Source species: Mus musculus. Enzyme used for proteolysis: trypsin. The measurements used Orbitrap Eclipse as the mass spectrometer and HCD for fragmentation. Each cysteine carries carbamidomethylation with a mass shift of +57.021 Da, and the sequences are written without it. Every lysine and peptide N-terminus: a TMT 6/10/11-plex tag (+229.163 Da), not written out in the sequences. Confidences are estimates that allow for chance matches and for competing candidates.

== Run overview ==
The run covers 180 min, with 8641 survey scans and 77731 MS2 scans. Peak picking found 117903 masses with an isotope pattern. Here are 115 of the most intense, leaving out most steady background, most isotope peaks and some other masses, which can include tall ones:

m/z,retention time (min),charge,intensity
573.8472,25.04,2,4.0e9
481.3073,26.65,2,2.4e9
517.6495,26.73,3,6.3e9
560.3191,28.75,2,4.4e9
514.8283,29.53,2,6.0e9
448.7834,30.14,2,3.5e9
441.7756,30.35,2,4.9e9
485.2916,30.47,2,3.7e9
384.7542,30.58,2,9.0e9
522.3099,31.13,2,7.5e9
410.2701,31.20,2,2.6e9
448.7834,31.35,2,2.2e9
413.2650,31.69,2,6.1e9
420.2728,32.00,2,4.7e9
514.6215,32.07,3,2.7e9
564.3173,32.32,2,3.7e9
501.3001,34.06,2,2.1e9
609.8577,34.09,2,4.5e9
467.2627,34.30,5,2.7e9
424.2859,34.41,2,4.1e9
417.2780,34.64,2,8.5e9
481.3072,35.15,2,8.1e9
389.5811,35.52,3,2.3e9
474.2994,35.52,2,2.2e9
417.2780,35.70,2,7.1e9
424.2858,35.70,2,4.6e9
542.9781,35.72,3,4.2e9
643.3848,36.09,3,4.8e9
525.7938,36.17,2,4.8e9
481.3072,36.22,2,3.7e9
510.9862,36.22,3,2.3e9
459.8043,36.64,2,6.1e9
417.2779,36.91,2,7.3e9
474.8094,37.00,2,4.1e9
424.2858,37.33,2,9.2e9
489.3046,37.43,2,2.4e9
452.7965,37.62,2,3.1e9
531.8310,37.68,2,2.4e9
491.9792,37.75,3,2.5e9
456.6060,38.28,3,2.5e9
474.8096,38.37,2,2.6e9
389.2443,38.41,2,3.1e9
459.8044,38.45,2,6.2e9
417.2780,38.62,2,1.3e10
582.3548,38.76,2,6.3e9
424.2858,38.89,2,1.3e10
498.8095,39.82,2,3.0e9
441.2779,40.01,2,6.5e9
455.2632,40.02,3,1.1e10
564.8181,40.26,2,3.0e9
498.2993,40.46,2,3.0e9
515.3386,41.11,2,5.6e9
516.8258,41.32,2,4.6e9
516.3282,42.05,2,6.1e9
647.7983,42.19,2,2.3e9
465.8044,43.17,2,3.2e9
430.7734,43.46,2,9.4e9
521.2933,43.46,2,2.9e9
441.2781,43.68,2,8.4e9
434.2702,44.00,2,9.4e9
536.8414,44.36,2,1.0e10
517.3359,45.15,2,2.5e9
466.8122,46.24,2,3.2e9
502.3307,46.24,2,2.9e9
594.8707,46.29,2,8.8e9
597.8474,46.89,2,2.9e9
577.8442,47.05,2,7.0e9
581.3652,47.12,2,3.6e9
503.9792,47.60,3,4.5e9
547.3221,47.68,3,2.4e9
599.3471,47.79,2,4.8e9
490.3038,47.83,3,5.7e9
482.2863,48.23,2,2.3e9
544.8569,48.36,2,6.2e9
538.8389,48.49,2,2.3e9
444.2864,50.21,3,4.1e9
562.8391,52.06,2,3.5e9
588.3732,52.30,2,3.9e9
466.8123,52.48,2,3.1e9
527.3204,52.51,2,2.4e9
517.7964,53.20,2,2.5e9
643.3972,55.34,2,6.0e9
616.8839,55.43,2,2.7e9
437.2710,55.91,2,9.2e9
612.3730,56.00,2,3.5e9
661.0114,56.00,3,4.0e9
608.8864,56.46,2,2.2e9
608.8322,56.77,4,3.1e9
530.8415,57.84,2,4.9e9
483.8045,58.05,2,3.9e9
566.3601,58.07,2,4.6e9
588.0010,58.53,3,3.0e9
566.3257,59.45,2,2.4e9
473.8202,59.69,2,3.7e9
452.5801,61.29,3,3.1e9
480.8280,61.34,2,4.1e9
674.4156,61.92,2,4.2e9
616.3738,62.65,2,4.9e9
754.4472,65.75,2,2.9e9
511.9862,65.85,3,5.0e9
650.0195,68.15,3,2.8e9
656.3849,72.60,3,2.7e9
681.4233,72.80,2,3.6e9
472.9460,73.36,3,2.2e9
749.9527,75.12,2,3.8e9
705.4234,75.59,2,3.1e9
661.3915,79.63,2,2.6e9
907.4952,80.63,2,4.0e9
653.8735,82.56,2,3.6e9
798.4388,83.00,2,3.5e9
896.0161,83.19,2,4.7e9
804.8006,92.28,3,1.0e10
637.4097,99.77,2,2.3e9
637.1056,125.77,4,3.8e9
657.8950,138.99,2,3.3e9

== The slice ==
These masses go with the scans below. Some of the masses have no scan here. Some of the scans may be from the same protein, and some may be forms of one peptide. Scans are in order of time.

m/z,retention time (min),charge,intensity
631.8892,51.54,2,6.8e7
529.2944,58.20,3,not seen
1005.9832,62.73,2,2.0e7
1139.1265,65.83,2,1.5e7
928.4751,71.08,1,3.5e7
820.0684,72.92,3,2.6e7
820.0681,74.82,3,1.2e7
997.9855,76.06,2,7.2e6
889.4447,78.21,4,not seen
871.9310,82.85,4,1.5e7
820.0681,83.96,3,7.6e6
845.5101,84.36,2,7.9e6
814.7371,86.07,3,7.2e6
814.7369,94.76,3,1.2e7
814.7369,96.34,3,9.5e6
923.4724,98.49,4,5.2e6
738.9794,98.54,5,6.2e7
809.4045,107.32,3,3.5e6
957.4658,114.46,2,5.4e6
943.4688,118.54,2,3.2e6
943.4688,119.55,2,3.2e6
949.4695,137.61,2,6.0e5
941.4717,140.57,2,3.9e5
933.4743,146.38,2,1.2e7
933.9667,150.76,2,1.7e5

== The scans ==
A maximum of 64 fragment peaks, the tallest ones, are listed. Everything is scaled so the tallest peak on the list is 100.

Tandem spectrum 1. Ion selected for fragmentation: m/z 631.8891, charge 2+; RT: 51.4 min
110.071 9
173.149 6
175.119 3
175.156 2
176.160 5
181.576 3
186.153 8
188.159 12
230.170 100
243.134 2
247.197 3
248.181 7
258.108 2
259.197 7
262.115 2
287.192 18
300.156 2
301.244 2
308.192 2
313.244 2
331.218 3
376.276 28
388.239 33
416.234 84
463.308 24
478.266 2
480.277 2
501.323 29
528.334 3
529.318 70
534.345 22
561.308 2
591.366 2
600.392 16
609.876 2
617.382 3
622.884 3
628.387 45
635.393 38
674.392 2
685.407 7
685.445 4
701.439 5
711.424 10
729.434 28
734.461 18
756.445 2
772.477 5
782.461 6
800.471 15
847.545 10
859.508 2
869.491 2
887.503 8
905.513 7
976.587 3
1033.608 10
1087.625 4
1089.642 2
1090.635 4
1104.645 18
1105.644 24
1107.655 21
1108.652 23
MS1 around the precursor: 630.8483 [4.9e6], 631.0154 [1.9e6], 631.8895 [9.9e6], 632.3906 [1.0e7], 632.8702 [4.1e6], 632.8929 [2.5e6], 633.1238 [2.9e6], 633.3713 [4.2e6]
First choice: GELVTASK
How sure: 0.99
From: Alpha-adducin (Add1, Q9QYC0)
Peaks accounted for: 230.17 intact tag, 416.23 b2, 529.32 b3, 628.39 b4, 635.39 y4, 388.24 a2, 501.32 a3, 729.43 b5, 376.28 y1, 463.31 y2, 534.35 y3, 734.46 y5, 287.19 b1, 600.39 a4, 800.47 b6, 847.55 y6, 711.42 b5-H2O, 887.50 b7, 259.20 a1, 782.46 b6-H2O, 701.44 a5, 772.48 a6, 976.59 y7, 622.88 precursor-H2O++, 617.38 y4-H2O, 859.51 a7, 869.49 b7-H2O, 243.13 int EL

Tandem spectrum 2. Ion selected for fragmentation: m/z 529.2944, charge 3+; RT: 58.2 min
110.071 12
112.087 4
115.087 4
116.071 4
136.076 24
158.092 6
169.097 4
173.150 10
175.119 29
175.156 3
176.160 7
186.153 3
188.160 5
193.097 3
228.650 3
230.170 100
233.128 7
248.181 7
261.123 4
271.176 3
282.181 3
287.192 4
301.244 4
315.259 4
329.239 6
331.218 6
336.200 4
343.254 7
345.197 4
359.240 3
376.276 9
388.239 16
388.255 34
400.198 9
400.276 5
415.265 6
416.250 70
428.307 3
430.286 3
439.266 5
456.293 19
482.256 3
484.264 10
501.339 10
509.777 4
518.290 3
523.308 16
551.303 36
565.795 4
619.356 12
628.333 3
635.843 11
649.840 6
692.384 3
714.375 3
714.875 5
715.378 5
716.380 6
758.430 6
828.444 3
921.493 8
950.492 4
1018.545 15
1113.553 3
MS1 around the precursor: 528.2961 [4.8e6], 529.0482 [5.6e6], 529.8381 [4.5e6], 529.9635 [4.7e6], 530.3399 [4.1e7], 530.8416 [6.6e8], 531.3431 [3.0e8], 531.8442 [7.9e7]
First choice: TGYPYRYPALR
How sure: 0.99
From: Alpha-adducin (Add1, Q9QYC0)
Peaks accounted for: 230.17 intact tag, 551.30 b3, 175.12 y1, 136.08 immonium Y, 456.29 y4, 388.24 b2, 523.31 a3, 1018.55 y8-NH3, 619.36 y5, 484.26 b6++, 921.49 y7-NH3, 158.09 y1-NH3, 649.84 b9++, 331.22 b1, 758.43 y6-NH3, 439.27 y4-NH3, 950.49 b6-NH3, 565.80 b7++, 112.09 immonium R-NH3, 509.78 y8-NH3++, 518.29 y8++, 271.18 y2-NH3, 359.24 y3, 1113.55 b7-NH3, 282.18 int PAL, 628.33 y10++, 228.65 y4++

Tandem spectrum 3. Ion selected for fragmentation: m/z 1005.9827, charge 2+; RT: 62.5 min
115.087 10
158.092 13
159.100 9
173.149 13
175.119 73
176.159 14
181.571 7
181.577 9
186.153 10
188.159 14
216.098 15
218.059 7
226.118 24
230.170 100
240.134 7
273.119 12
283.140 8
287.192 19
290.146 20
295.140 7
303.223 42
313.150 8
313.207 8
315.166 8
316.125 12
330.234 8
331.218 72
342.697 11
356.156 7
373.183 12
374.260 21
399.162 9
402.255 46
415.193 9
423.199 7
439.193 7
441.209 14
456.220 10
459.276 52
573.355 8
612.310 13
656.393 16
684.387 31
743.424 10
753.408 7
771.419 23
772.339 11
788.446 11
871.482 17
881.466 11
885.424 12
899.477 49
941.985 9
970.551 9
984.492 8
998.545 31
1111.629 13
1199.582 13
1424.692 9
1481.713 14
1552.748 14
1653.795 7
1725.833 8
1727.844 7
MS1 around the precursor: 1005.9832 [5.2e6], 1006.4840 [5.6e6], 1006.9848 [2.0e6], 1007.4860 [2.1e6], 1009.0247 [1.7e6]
First choice: TAGPQSQVLCGVM[Oxidation]M[Oxidation]DR
How sure: 0.99
From: Alpha-adducin (Add1, Q9QYC0)
Peaks accounted for: 230.17 intact tag, 175.12 y1, 331.22 b1, 459.28 b3, 899.48 b7, 402.26 b2, 303.22 a1, 684.39 b5, 998.55 b8, 226.12 int PQ, 771.42 b6, 374.26 a2, 290.15 y2, 871.48 a7, 656.39 a5, 216.10 int QS, 441.21 int PQSQ, 158.09 y1-NH3, 1111.63 b9, 373.18 y3-CH4SO, 273.12 y2-NH3, 881.47 b7-H2O, 743.42 a6, 970.55 a8, 313.15 int PQS, 283.14 int GPQ, 315.17 int SQV, 218.06 int CG, 295.14 int PQS-H2O, 753.41 b6-H2O

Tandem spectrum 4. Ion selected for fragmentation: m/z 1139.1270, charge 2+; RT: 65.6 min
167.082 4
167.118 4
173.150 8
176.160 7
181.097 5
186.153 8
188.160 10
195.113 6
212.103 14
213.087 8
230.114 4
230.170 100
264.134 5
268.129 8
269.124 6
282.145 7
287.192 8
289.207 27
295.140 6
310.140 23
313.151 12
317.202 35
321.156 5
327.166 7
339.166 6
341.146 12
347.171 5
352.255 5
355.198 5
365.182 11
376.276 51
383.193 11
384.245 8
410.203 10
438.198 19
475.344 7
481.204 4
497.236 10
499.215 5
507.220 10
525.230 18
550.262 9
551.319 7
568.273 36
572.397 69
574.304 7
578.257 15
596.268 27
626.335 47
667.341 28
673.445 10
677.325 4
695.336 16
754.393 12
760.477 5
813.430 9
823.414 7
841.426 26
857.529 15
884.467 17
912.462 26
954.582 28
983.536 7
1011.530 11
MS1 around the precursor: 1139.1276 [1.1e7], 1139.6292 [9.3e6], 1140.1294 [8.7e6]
First choice: SPPDQSAVPNTPPSTPVK
How sure: 0.99
From: Alpha-adducin (Add1, Q9QYC0)
Peaks accounted for: 230.17 intact tag, 572.40 y3, 376.28 y1, 626.34 b4, 317.20 b1, 954.58 y7, 289.21 a1, 596.27 int PPDQSA, 912.46 b7, 841.43 b6, 310.14 int PPD, 438.20 int PPDQ, 525.23 int PPDQS, 884.47 a7, 857.53 y6, 341.15 int PDQ, 754.39 b5, 313.15 int PNT, 1011.53 b8, 383.19 int TPPS, 673.45 y4, 410.20 int PNTP, 813.43 a6, 983.54 a8, 282.15 int PPS, 823.41 b6-H2O, 475.34 y2, 295.14 int PNT-H2O, 355.20 int SAVP, 264.13 int PPS-H2O, 760.48 y5, 499.22 int PDQSA

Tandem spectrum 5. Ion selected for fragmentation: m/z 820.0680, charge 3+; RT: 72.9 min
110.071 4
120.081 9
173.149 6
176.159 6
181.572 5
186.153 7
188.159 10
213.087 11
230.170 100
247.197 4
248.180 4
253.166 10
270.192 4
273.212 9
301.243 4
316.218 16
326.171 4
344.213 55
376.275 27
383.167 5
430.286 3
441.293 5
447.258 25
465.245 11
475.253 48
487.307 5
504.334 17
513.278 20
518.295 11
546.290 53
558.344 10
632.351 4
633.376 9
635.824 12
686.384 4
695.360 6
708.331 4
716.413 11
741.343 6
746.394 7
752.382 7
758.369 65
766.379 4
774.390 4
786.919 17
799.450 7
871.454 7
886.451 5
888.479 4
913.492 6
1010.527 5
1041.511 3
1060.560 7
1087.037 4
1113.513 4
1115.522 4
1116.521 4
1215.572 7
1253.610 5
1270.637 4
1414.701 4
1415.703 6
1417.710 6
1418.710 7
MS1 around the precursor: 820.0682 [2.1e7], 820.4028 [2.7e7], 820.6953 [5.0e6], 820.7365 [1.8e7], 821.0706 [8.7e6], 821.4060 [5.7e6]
First choice: NMAPDLRQDFNM[Oxidation]M[Oxidation]EQK
How sure: 0.99
From: Alpha-adducin (Add1, Q9QYC0)
Peaks accounted for: 230.17 intact tag, 758.37 b5, 344.21 b1, 546.29 b3, 475.25 b2, 376.28 y1, 447.26 a2, 513.28 int DLRQ, 504.33 y2, 316.22 a1, 635.82 b9++, 716.41 y4-CH4SO, 213.09 int PD, 518.30 a3, 633.38 y3, 120.08 immonium F, 1418.71 b10 isotope, 871.45 b6, 741.34 b5-NH3, 1417.71 b10, 1010.53 b7-NH3, 487.31 y2-NH3, 1253.61 b9-NH3, 326.17 int PDL, 766.38 b11++, 1270.64 b9, 270.19 int LR

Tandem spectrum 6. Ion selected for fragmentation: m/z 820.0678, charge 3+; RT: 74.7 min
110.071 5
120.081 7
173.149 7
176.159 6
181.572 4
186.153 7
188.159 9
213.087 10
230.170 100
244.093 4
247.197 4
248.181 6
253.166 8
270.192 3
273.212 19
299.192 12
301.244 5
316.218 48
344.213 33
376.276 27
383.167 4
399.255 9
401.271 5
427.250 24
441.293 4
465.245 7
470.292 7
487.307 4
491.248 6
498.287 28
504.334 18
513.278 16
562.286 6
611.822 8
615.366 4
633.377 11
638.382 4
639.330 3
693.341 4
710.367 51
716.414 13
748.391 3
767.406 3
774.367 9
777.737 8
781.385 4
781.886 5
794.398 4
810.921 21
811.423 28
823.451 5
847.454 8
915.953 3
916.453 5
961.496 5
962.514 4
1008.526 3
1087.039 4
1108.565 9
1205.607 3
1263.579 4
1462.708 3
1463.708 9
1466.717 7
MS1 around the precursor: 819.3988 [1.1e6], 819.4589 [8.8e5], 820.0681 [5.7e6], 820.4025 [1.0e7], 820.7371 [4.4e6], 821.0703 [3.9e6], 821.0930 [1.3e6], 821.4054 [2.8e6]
First choice: NM[Oxidation]APDLRQDFNMM[Oxidation]EQK
How sure: 0.45
Lower-ranked matches: NM[Oxidation]APDLRQDFNM[Oxidation]MEQK (0.45)
From: Alpha-adducin (Add1, Q9QYC0)
Fragments explained for the first candidate: 230.17 intact tag, 710.37 b5-CH4SO, 316.22 a1, 344.21 b1, 498.29 b3-CH4SO, 376.28 y1, 427.25 b2-CH4SO, 504.33 y2, 513.28 b7-H2O++, 716.41 y4-CH4SO, 633.38 y3, 1108.57 y7-CH4SO, 774.37 b5, 847.45 y5-CH4SO, 120.08 immonium F, 562.29 b3, 491.25 b2, 823.45 b6-CH4SO, 961.50 y6-CH4SO, 615.37 y3-H2O, 487.31 y2-NH3

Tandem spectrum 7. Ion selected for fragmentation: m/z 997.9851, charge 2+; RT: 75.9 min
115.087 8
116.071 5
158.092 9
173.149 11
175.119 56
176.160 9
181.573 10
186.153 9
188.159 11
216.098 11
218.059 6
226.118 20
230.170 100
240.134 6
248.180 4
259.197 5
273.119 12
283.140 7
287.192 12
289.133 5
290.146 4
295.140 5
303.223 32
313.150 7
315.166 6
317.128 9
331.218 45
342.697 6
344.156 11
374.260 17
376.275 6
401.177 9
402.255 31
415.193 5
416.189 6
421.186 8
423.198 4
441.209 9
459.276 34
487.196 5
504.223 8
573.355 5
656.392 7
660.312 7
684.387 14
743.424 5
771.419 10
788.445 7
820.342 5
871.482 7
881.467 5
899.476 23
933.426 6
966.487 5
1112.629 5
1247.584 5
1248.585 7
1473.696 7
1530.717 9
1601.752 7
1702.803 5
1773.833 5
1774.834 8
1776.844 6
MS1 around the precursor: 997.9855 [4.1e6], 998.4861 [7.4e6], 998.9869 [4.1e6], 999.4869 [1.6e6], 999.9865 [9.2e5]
Against scan 3, this peptide measures about 16.00 Da lighter. The peaks in common include that scan's b1, b2, b3, b5, b6, b7, y1 and y2.
First choice: TAGPQSQVLCGVM[Oxidation]MDR
How sure: 0.90
Lower-ranked matches: TAGPQSQVLCGVMM[Oxidation]DR (0.05)
From: Alpha-adducin (Add1, Q9QYC0)
Fragments explained for the first candidate: 230.17 intact tag, 175.12 y1, 331.22 b1, 459.28 b3, 303.22 a1, 402.26 b2, 899.48 b7, 226.12 int AGP, 374.26 a2, 684.39 b5, 273.12 y2-NH3, 344.16 int QSQ, 771.42 b6, 317.13 int CGV, 441.21 int PQSQ, 158.09 y1-NH3, 504.22 y4-CH4SO, 421.19 y3, 871.48 a7, 1248.59 y11-CH4SO isotope, 656.39 a5, 313.15 int PQS, 283.14 int GPQ, 660.31 y6-CH4SO, 933.43 y8-CH4SO, 315.17 int SQV, 743.42 a6, 295.14 int PQS-H2O, 881.47 b7-H2O, 1247.58 y11-CH4SO, 820.34 y7-CH4SO, 290.15 y2

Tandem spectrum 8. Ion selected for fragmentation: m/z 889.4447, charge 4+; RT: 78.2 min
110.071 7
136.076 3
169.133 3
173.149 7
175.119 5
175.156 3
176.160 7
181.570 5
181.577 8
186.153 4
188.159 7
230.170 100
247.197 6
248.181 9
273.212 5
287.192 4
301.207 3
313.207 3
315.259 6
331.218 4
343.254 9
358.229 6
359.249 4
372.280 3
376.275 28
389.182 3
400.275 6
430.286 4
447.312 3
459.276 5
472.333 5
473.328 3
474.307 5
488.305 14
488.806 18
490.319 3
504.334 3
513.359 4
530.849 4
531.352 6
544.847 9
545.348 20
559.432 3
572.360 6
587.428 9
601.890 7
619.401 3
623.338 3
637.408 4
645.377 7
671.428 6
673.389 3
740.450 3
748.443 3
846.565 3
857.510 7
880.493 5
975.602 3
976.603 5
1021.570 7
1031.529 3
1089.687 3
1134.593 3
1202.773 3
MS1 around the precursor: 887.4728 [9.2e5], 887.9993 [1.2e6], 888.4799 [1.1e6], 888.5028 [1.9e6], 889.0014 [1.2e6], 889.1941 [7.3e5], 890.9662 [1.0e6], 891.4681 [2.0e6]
First choice: unassigned

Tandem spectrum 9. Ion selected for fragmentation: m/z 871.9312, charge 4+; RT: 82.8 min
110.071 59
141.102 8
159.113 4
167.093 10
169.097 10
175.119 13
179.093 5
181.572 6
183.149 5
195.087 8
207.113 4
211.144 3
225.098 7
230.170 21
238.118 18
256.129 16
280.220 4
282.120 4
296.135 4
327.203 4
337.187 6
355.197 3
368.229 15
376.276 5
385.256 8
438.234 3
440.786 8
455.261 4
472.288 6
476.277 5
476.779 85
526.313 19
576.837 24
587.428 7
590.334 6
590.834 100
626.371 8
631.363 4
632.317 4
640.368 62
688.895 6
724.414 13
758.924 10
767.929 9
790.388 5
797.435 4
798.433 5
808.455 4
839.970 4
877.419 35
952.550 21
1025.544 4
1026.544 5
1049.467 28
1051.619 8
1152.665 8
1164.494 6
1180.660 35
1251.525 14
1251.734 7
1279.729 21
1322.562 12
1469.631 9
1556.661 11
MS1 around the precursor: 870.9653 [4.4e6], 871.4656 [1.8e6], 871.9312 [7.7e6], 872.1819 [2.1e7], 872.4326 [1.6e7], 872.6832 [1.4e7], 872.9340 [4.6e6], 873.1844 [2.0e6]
First choice: KYSDVEVPASVTGHSFASDGDSGTCSPLR
How sure: 0.99
From: Alpha-adducin (Add1, Q9QYC0)
Peaks accounted for: 590.83 b6++, 476.78 b4++, 640.37 b7++, 110.07 immonium H, 877.42 y8, 1180.66 b6, 1049.47 y10, 230.17 intact tag, 952.55 b4, 1279.73 b7, 526.31 b5++, 238.12 int PAS-H2O, 256.13 int PAS, 368.23 y3-NH3, 1251.53 y12, 175.12 y1, 724.41 b9++, 1322.56 y13, 1556.66 y15, 169.10 int PA, 758.92 b10-H2O++, 167.09 int GH-CO, 1469.63 y14, 767.93 b10++, 385.26 y3, 1051.62 b5, 141.10 int PA-CO, 195.09 int GH, 1152.67 a6, 225.10 int HS, 587.43 b1, 1251.73 a7, 1164.49 y11, 688.90 b8++, 472.29 y4, 183.15 int PL-CO, 790.39 y7, 296.14 int TGH, 455.26 y4-NH3, 282.12 int GHS, 632.32 y5, 808.46 b11-H2O++, 631.36 b7-H2O++, 355.20 int VPAS, 211.14 int PL

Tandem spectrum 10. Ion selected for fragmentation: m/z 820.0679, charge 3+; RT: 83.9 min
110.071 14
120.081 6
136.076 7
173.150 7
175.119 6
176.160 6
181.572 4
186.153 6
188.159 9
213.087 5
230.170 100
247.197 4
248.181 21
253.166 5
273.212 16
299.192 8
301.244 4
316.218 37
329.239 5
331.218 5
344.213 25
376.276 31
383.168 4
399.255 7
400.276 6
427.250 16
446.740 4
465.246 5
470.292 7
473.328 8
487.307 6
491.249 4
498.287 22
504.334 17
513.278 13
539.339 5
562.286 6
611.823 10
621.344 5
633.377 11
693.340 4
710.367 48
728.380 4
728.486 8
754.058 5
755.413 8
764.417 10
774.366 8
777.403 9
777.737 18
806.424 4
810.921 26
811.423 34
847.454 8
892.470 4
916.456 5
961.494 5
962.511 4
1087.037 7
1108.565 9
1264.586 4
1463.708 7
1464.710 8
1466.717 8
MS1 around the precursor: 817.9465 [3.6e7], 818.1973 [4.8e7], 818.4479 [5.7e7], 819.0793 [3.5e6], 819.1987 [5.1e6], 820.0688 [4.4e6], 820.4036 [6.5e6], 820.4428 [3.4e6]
Same precursor as scan 5, but 11 min later. A modification may sit on another residue here, which would move the fragments between the two sites. The peaks in common include that scan's b1, y1, y2 and y3.
First choice: NM[Oxidation]APDLRQDFNM[Oxidation]MEQK
How sure: 0.95
From: Alpha-adducin (Add1, Q9QYC0)
Peaks accounted for: 230.17 intact tag, 710.37 b5-CH4SO, 316.22 a1, 376.28 y1, 344.21 b1, 498.29 b3-CH4SO, 504.33 y2, 427.25 b2-CH4SO, 513.28 b7-H2O++, 633.38 y3, 764.42 y4, 1108.57 y7-CH4SO, 774.37 b5, 847.45 y5-CH4SO, 120.08 immonium F, 487.31 y2-NH3, 562.29 b3, 961.49 y6-CH4SO, 491.25 b2

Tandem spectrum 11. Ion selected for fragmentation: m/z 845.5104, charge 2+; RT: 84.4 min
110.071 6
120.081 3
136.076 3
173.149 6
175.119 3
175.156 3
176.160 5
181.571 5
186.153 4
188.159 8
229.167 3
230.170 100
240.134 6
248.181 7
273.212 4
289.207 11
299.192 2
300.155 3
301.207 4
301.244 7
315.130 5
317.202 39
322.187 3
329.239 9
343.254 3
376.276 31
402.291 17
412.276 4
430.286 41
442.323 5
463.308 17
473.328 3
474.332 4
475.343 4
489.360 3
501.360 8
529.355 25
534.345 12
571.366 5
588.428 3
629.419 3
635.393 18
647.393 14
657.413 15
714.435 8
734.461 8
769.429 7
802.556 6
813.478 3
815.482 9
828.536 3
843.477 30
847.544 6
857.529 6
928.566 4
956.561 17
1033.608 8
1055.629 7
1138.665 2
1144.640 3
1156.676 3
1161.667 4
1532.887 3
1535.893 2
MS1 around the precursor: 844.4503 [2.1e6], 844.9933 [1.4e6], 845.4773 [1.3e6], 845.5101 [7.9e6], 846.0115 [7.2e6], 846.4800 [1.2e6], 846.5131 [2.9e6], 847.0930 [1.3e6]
Against scan 1, this peptide measures about 427.24 Da heavier. The peaks in common include that scan's y1, y2, y3, y4, y5 and y6. Shifted by that mass: scan 1's b1 to 714.44 (b5 here), b2 to 843.48 (b6 here), b3 to 956.56 (b7 here), b4 to 1055.63 (b8 here), b5 to 1156.68 (b9 here).
First choice: SLVQGELVTASK
How sure: 0.99
From: Alpha-adducin (Add1, Q9QYC0)
Peaks accounted for: 230.17 intact tag, 430.29 b2, 317.20 b1, 376.28 y1, 843.48 b6, 529.36 b3, 635.39 y4, 402.29 a2, 956.56 b7, 463.31 y2, 657.41 b4, 534.35 y3, 289.21 a1, 815.48 a6, 501.36 a3, 734.46 y5, 1033.61 y8, 714.44 b5, 1055.63 b8, 847.54 y6, 315.13 int QGE, 1161.67 y9, 412.28 b2-H2O, 928.57 a7, 1156.68 b9, 300.16 int GEL, 1144.64 y9-NH3, 629.42 a4, 1138.67 b9-H2O

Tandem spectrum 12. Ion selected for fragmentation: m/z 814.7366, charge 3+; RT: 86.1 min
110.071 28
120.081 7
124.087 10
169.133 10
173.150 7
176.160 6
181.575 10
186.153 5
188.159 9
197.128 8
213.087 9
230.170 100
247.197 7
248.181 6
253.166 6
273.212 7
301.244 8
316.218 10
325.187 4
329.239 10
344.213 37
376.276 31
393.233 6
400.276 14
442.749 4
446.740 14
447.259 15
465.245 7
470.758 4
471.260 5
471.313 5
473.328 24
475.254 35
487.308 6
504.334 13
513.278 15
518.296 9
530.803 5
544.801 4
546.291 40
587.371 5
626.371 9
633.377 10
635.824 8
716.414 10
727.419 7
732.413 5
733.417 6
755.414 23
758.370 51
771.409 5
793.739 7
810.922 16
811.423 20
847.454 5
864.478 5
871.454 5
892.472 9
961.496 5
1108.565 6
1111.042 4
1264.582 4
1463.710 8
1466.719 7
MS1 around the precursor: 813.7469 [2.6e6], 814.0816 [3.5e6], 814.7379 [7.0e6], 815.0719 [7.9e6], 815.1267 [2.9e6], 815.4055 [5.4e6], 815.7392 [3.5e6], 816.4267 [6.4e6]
Against scan 10, this peptide measures about 15.99 Da lighter. Recurring here: scan 10's b1, y1, y2 and y3. Moved by the same mass: scan 10's b2 to 475.25, b3 to 546.29, b5 to 758.37.
First choice: NMAPDLRQDFNMM[Oxidation]EQK
How sure: 0.55
Lower-ranked matches: NMAPDLRQDFNM[Oxidation]MEQK (0.45)
From: Alpha-adducin (Add1, Q9QYC0)
Fragments explained for the first candidate: 230.17 intact tag, 758.37 b5, 546.29 b3, 344.21 b1, 475.25 b2, 376.28 y1, 513.28 int DLRQ, 447.26 a2, 504.33 y2, 716.41 y4-CH4SO, 316.22 a1, 633.38 y3, 518.30 a3, 635.82 b9++, 120.08 immonium F, 1108.57 y7-CH4SO, 487.31 y2-NH3, 871.45 b6, 961.50 y6-CH4SO, 847.45 y5-CH4SO

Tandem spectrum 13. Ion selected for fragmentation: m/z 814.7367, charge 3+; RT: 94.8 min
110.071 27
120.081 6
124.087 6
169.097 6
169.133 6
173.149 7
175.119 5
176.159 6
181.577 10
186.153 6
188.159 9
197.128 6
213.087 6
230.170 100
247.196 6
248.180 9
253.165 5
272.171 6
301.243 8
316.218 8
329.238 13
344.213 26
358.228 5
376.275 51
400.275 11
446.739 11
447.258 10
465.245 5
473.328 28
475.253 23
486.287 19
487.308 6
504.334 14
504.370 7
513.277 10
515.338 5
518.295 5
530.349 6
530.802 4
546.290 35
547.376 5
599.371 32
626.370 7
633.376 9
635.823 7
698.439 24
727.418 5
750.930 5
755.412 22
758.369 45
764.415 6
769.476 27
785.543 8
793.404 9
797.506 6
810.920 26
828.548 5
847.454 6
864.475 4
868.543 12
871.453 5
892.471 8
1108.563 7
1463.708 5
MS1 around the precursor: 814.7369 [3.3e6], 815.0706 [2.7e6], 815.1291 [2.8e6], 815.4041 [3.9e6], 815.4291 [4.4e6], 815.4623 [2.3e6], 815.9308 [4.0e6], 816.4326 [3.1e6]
Compared with scan 10, the neutral mass is about 15.99 Da lighter. The peaks in common include scan 10's b1, y1, y2, y3 and y4. Moved by the same mass: that scan's b2 to 475.25, b3 to 546.29, b5 to 758.37.
First choice: NMAPDLRQDFNM[Oxidation]MEQK
How sure: 0.95
Lower-ranked matches: NMAPDLRQDFNMM[Oxidation]EQK (0.05)
From: Alpha-adducin (Add1, Q9QYC0)
Fragments explained for the first candidate: 230.17 intact tag, 376.28 y1, 758.37 b5, 546.29 b3, 344.21 b1, 475.25 b2, 504.33 y2, 513.28 int DLRQ, 447.26 a2, 793.40 precursor-CH4SO+++, 633.38 y3, 316.22 a1, 635.82 b9++, 1108.56 y7-CH4SO, 764.42 y4, 847.45 y5-CH4SO, 120.08 immonium F, 487.31 y2-NH3, 518.30 a3, 871.45 b6

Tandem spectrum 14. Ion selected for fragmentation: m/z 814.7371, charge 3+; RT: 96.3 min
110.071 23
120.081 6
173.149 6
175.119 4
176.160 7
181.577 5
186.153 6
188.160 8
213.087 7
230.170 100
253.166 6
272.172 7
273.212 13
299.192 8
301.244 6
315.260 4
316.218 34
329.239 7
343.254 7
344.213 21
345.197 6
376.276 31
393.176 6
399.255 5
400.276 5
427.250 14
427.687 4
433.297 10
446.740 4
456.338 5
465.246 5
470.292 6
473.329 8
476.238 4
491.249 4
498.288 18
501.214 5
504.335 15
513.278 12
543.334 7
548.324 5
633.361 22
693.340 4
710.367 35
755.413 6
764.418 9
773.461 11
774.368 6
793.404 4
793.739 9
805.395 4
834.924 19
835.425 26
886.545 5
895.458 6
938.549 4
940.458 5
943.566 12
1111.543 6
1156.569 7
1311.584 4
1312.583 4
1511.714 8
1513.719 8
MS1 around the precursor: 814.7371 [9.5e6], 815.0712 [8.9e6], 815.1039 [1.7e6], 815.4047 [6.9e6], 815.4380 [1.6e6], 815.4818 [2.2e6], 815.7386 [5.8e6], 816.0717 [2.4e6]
Same precursor as scan 13, but 2 min later. A modification may sit on another residue here, which would move the fragments between the two sites. Recurring here: scan 13's b1, y1, y2 and y4.
First choice: NM[Oxidation]APDLRQDFNMMEQK
How sure: 0.99
From: Alpha-adducin (Add1, Q9QYC0)
Peaks accounted for: 230.17 intact tag, 710.37 b5-CH4SO, 316.22 a1, 376.28 y1, 835.43 y11++ isotope, 344.21 b1, 834.92 y11++, 498.29 b3-CH4SO, 504.34 y2, 427.25 b2-CH4SO, 513.28 b7-H2O++, 793.74 precursor-CH4SO+++ isotope, 764.42 y4, 1156.57 y7, 774.37 b5, 895.46 y5, 120.08 immonium F, 491.25 b2, 793.40 precursor-CH4SO+++

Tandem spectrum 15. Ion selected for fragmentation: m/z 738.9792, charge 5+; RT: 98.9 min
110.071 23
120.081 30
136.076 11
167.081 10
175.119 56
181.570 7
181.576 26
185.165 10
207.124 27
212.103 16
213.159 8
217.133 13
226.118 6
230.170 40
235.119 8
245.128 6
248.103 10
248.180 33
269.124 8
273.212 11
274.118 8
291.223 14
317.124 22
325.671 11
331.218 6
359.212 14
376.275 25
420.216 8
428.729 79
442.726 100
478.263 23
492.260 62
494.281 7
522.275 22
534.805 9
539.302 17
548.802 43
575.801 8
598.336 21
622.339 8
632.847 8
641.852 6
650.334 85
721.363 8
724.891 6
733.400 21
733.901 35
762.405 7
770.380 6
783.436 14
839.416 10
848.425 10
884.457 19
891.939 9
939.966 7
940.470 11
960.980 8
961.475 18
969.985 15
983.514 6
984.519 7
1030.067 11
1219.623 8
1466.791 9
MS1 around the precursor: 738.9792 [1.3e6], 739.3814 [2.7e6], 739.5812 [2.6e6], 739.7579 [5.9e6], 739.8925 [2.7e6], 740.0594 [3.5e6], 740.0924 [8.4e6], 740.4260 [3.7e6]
First choice: EYQPHVIVSTTGPNPFNTLTDRELEEYRR
How sure: 0.90
From: Alpha-adducin (Add1, Q9QYC0)
Peaks accounted for: 442.73 b5++, 650.33 b3, 492.26 b6++, 175.12 y1, 548.80 b7++, 230.17 intact tag, 733.90 b11-H2O++, 120.08 immonium F, 207.12 int PH-CO, 110.07 immonium H, 522.28 b2, 598.34 b8++, 961.48 y15-NH3++, 212.10 int PN, 969.99 y15++, 359.21 b1, 217.13 int PF-CO, 136.08 immonium Y, 185.17 int VI-CO, 839.42 y13-NH3++, 848.43 y6-NH3, 1466.79 b11-H2O, 622.34 a3, 632.85 b9-H2O++, 575.80 y8++, 960.98 y15-H2O++, 269.12 int GPN, 235.12 int PH, 213.16 int VI, 494.28 y3, 984.52 b6 isotope, 762.41 b12-H2O++, 245.13 int PF, 641.85 b9++, 983.51 b6, 331.22 y2, 226.12 int QP

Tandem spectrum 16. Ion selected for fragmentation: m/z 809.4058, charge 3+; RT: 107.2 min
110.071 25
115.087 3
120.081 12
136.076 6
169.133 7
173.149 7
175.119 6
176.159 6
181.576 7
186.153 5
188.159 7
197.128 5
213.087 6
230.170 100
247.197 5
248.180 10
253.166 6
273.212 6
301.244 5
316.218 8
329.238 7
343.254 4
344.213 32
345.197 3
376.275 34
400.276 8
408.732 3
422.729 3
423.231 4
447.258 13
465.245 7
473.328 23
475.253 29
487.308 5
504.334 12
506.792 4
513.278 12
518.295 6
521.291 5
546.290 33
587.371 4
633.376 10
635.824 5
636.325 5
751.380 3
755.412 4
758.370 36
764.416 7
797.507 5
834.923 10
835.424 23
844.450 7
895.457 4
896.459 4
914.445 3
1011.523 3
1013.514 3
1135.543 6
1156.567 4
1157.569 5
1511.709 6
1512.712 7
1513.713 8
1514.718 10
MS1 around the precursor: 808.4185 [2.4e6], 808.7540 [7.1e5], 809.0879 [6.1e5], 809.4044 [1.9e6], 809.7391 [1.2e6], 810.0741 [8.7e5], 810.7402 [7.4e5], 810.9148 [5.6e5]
Relative to scan 13, this peptide measures about 15.99 Da lighter. Shared peaks include that scan's b2, b3, b5, b9++, y1, y2, y3 and y4.
First choice: NMAPDLRQDFNMMEQK
How sure: 0.99
From: Alpha-adducin (Add1, Q9QYC0)
Peaks accounted for: 230.17 intact tag, 758.37 b5, 376.28 y1, 546.29 b3, 344.21 b1, 475.25 b2, 447.26 a2, 504.33 y2, 513.28 int DLRQ, 120.08 immonium F, 633.38 y3, 834.92 y11++, 1514.72 b11-NH3, 316.22 a1, 764.42 y4, 213.09 int PD, 518.30 a3, 636.33 b9++ isotope, 1157.57 y7 isotope, 635.82 b9++, 487.31 y2-NH3, 896.46 y5 isotope, 1156.57 y7, 895.46 y5

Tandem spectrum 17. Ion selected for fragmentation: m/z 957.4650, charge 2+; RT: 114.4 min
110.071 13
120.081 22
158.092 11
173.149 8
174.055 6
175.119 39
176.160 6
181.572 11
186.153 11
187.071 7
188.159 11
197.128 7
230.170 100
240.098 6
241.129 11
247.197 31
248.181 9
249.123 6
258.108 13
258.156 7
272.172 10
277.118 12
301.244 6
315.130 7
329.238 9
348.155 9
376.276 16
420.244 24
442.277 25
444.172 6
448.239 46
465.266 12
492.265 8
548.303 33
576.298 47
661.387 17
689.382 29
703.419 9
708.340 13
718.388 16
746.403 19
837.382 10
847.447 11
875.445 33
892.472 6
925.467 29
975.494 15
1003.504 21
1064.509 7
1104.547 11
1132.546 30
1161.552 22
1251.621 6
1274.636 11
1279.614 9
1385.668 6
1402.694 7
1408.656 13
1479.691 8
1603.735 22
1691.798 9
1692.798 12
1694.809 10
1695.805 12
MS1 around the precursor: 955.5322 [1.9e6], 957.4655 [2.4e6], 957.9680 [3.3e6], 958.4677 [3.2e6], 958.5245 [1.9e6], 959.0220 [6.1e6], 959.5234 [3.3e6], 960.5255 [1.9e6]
First choice: W[Dioxidation]QIGEQEFEALM[Oxidation]R
How sure: 0.90
From: Alpha-adducin (Add1, Q9QYC0)
Peaks accounted for: 230.17 intact tag, 576.30 b2, 448.24 b1, 175.12 y1, 548.30 a2, 875.45 b5, 1132.55 b7, 925.47 precursor-CH4SO++, 689.38 b3, 442.28 y4-CH4SO, 420.24 a1, 120.08 immonium F, 1161.55 y10-CH4SO, 1003.50 b6, 746.40 b4, 661.39 a3, 718.39 y6-CH4SO, 975.49 y8-CH4SO, 1408.66 b9, 847.45 a5, 1274.64 y11-CH4SO, 158.09 y1-NH3, 1104.55 a7, 1279.61 b8, 348.16 int FEA, 1479.69 b10, 1402.69 y12-CH4SO, 315.13 int GEQ, 258.16 y2-CH4SO, 1251.62 a8, 444.17 int GEQE

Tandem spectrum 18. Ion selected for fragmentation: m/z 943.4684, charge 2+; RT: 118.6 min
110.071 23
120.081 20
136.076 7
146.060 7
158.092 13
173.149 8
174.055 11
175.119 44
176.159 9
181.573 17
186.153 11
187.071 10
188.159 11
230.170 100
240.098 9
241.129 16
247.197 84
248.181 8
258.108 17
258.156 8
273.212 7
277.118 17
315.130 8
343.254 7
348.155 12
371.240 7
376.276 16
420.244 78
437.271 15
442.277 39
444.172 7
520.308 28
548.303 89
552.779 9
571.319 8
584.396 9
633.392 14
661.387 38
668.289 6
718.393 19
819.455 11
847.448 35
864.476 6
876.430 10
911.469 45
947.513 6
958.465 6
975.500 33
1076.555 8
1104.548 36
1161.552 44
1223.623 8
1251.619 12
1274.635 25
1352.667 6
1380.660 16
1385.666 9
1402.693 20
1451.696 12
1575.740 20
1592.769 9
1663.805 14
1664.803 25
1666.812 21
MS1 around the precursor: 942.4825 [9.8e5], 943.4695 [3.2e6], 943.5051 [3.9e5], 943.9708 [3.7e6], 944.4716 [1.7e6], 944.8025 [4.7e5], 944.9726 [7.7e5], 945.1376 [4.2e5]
Against scan 17, the neutral mass is about 27.99 Da lighter. Recurring here: that scan's y1. Moved by the same mass: that scan's b1 to 420.24, b2 to 548.30, b3 to 661.39, b5 to 847.45, b6 to 975.50.
First choice: W[Trp->Kynurenin]QIGEQEFEALM[Oxidation]R
How sure: 0.90
From: Alpha-adducin (Add1, Q9QYC0)
Peaks accounted for: 230.17 intact tag, 548.30 b2, 420.24 b1, 911.47 precursor-CH4SO++, 175.12 y1, 1161.55 y10-CH4SO, 442.28 y4-CH4SO, 661.39 b3, 1104.55 b7, 847.45 b5, 975.50 b6, 520.31 a2, 1274.64 y11-CH4SO, 1402.69 y12-CH4SO, 120.08 immonium F, 1380.66 b9, 633.39 a3, 158.09 y1-NH3, 1451.70 b10, 348.16 int FEA, 1251.62 b8, 819.46 a5, 258.16 y2-CH4SO, 571.32 y5-CH4SO, 1076.56 a7, 315.13 int GEQ, 1223.62 a8, 371.24 y3-CH4SO, 444.17 int GEQE, 1352.67 a9, 947.51 a6

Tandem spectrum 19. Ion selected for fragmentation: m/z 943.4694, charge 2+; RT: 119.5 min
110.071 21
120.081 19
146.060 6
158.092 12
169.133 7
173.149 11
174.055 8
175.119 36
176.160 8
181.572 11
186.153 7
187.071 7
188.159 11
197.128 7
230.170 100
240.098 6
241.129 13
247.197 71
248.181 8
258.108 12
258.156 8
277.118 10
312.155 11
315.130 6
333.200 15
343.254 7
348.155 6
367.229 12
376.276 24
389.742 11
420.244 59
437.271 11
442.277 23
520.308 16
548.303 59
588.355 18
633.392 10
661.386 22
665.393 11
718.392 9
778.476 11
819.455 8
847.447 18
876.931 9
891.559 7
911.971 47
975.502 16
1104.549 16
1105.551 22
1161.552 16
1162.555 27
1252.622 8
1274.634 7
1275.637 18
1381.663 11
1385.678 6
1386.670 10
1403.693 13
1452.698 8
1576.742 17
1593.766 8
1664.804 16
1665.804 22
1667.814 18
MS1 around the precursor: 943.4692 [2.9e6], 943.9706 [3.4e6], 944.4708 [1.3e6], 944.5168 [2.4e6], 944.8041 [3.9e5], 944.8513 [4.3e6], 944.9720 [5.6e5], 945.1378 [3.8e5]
The same precursor as scan 18. The peaks in common include that scan's b1, b2, b3, b5, b6, b7 and y1.
First choice: W[Trp->Kynurenin]QIGEQEFEALM[Oxidation]R
How sure: 0.90
From: Alpha-adducin (Add1, Q9QYC0)
Peaks accounted for: 230.17 intact tag, 420.24 b1, 548.30 b2, 175.12 y1, 442.28 y4-CH4SO, 661.39 b3, 1105.55 b7 isotope, 120.08 immonium F, 847.45 b5, 975.50 b6, 1104.55 b7, 520.31 a2, 1161.55 y10-CH4SO, 158.09 y1-NH3, 633.39 a3, 718.39 y6-CH4SO, 819.46 a5, 258.16 y2-CH4SO, 1274.63 y11-CH4SO, 348.16 int FEA, 315.13 int GEQ

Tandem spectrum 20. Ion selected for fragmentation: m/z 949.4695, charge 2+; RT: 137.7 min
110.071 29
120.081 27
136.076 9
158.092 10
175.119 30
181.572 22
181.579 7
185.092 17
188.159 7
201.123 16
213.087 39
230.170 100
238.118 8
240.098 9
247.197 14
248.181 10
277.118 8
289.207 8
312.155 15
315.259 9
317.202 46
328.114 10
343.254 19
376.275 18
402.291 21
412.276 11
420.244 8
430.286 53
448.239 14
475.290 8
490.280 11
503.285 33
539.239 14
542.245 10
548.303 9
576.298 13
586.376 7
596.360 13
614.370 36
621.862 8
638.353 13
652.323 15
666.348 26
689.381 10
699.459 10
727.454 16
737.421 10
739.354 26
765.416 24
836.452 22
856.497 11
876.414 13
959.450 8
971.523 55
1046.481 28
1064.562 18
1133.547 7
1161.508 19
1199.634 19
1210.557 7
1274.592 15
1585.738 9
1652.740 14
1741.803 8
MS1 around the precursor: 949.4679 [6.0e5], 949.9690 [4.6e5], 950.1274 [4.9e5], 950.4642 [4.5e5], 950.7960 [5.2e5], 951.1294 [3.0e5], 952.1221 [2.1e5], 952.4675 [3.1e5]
First choice: W[Dioxidation]QIGEQEFEALMR
How sure: 0.40
From: Alpha-adducin (Add1, Q9QYC0), if the peptide is right
Peaks accounted for: 230.17 intact tag, 175.12 y1, 120.08 immonium F, 448.24 b1, 576.30 b2, 490.28 y4, 158.09 y1-NH3, 689.38 b3, 548.30 a2, 420.24 a1

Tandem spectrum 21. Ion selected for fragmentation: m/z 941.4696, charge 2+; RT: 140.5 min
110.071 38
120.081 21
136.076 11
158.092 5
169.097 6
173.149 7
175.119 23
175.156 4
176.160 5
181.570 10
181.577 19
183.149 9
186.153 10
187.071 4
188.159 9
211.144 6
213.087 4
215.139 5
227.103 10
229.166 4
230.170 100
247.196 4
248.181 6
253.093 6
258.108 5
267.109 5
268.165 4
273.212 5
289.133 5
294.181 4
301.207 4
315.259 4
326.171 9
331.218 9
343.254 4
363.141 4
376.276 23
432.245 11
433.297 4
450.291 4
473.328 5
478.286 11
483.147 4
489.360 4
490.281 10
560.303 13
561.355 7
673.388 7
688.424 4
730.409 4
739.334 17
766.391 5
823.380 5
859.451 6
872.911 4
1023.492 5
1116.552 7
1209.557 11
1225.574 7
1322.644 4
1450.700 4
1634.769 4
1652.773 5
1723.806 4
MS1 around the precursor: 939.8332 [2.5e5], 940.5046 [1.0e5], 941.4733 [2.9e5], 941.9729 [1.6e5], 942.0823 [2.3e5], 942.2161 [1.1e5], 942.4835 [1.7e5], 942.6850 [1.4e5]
First choice: W[Oxidation]QIGEQEFEALMR
How sure: 0.90
From: Alpha-adducin (Add1, Q9QYC0)
Peaks accounted for: 230.17 intact tag, 175.12 y1, 120.08 immonium F, 560.30 b2, 432.25 b1, 1209.56 y10, 490.28 y4, 673.39 b3, 1116.55 b7, 859.45 b5, 1023.49 y8, 158.09 y1-NH3, 766.39 y6, 289.13 y2-NH3, 1322.64 y11, 730.41 b4, 1450.70 y12

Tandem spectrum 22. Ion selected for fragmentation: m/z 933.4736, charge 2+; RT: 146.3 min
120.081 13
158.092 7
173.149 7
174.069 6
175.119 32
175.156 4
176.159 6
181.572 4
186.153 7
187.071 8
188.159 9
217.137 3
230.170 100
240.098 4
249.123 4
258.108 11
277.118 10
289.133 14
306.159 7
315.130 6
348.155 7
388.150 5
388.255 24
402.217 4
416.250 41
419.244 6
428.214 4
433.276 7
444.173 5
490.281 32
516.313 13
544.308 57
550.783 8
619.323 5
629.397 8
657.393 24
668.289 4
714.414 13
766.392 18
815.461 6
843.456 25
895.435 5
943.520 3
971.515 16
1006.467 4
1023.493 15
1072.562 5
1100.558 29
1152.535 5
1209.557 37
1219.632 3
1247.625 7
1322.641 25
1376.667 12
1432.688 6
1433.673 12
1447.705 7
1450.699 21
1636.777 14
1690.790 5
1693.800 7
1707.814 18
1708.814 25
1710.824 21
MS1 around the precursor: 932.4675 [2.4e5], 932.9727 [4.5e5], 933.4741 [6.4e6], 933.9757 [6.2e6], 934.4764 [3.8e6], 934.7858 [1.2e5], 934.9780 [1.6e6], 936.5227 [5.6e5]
Compared with scan 21, the neutral mass is about 15.99 Da lighter. The peaks in common include scan 21's y1, y4, y6, y8, y10, y11 and y12. Shifted by that mass: scan 21's b1 to 416.25, b2 to 544.31, b3 to 657.39, b4 to 714.41, b5 to 843.46.
First choice: WQIGEQEFEALMR
How sure: 0.99
From: Alpha-adducin (Add1, Q9QYC0)
Peaks accounted for: 230.17 intact tag, 544.31 b2, 416.25 b1, 1209.56 y10, 175.12 y1, 490.28 y4, 1100.56 b7, 1322.64 y11, 843.46 b5, 388.26 a1, 657.39 b3, 1450.70 y12, 766.39 y6, 971.52 b6, 1023.49 y8, 289.13 y2-NH3, 120.08 immonium F, 516.31 a2, 714.41 b4, 1376.67 b9, 1433.67 y12-NH3, 258.11 int EQ, 277.12 int EF, 629.40 a3, 187.07 int GE, 1447.71 b10, 348.16 int FEA, 1247.63 b8, 158.09 y1-NH3, 306.16 y2, 315.13 int GEQ, 815.46 a5, 1432.69 y12-H2O, 419.24 y3, 895.44 y7, 444.17 int GEQE, 1152.54 y9, 619.32 y5, 1072.56 a7, 1006.47 y8-NH3, 402.22 y3-NH3, 240.10 int EQ-H2O, 428.21 int QIGE, 249.12 int EF-CO, 943.52 a6, 1219.63 a8

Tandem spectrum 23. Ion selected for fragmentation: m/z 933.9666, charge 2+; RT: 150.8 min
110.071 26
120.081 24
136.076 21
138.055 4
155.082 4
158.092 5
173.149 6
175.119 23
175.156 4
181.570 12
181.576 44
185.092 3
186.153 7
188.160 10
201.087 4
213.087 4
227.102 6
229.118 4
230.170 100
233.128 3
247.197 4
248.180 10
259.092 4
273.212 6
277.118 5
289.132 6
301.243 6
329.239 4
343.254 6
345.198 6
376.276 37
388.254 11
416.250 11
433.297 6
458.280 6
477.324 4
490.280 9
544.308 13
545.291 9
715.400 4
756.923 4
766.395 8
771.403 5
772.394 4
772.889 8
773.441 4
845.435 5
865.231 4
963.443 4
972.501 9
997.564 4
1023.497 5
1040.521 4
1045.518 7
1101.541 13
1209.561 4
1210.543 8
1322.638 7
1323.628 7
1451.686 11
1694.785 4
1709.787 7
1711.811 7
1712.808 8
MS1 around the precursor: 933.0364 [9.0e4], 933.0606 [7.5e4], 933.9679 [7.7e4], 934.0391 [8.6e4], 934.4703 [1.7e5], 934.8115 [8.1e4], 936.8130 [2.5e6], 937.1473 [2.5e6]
Compared with scan 22, the neutral mass is about 0.99 Da heavier. Recurring here: scan 22's b1, y1, y4, y6, y8, y10 and y11. Shifted by that mass: that scan's b2 to 545.29, b4 to 715.40, b6 to 972.50, b7 to 1101.54, y12 to 1451.69.
First choice: WQ[Deamidated]IGEQEFEALMR
How sure: 0.75
From: Alpha-adducin (Add1, Q9QYC0), if the peptide is right
Peaks accounted for: 230.17 intact tag, 120.08 immonium F, 175.12 y1, 1101.54 b7, 1451.69 y12, 388.25 a1, 416.25 b1, 490.28 y4, 972.50 b6, 545.29 b2, 766.40 y6, 1322.64 y11, 289.13 y2-NH3, 158.09 y1-NH3, 1023.50 y8, 715.40 b4, 1209.56 y10

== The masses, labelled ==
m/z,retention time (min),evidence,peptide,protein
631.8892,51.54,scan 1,GELVTASK,Add1
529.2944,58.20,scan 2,TGYPYRYPALR,Add1
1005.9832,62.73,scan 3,TAGPQSQVLCGVM[Oxidation]M[Oxidation]DR,Add1
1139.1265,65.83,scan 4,SPPDQSAVPNTPPSTPVK,Add1
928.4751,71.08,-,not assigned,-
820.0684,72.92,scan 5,NMAPDLRQDFNM[Oxidation]M[Oxidation]EQK,Add1
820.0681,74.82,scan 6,NM[Oxidation]APDLRQDFNMM[Oxidation]EQK (site uncertain),Add1
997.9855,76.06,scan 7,TAGPQSQVLCGVM[Oxidation]MDR (site uncertain),Add1
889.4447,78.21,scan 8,not assigned,-
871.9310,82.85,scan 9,KYSDVEVPASVTGHSFASDGDSGTCSPLR,Add1
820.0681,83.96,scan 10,NM[Oxidation]APDLRQDFNM[Oxidation]MEQK,Add1
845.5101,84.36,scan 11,SLVQGELVTASK,Add1
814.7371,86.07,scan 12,NMAPDLRQDFNMM[Oxidation]EQK (site uncertain),Add1
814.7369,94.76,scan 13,NMAPDLRQDFNM[Oxidation]MEQK (site uncertain),Add1
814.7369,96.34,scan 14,NM[Oxidation]APDLRQDFNMMEQK,Add1
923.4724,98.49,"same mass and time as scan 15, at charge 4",EYQPHVIVSTTGPNPFNTLTDRELEEYRR,Add1
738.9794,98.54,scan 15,EYQPHVIVSTTGPNPFNTLTDRELEEYRR,Add1
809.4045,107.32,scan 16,NMAPDLRQDFNMMEQK,Add1
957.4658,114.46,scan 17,W[Dioxidation]QIGEQEFEALM[Oxidation]R,Add1
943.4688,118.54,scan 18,W[Trp->Kynurenin]QIGEQEFEALM[Oxidation]R,Add1
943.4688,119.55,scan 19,W[Trp->Kynurenin]QIGEQEFEALM[Oxidation]R,Add1
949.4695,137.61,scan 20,W[Dioxidation]QIGEQEFEALMR (only a guess),"Add1, if the peptide is right"
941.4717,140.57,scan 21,W[Oxidation]QIGEQEFEALMR,Add1
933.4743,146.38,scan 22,WQIGEQEFEALMR,Add1
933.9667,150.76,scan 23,WQ[Deamidated]IGEQEFEALMR (uncertain),"Add1, if the peptide is right"

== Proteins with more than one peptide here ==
- Scans 1, 2, 3, 4, 5, 6, 7, 9, 10, 11, 12, 13, 14, 15, 16, 17, 18, 19, 21 and 22: 9 peptides of Alpha-adducin (Add1, Q9QYC0). These scans cover residues 40-55, 370-382, 391-401, 406-434, 516-543, 549-577 and 600-617 of its 735 residues. Scans 20 and 23 may belong here too.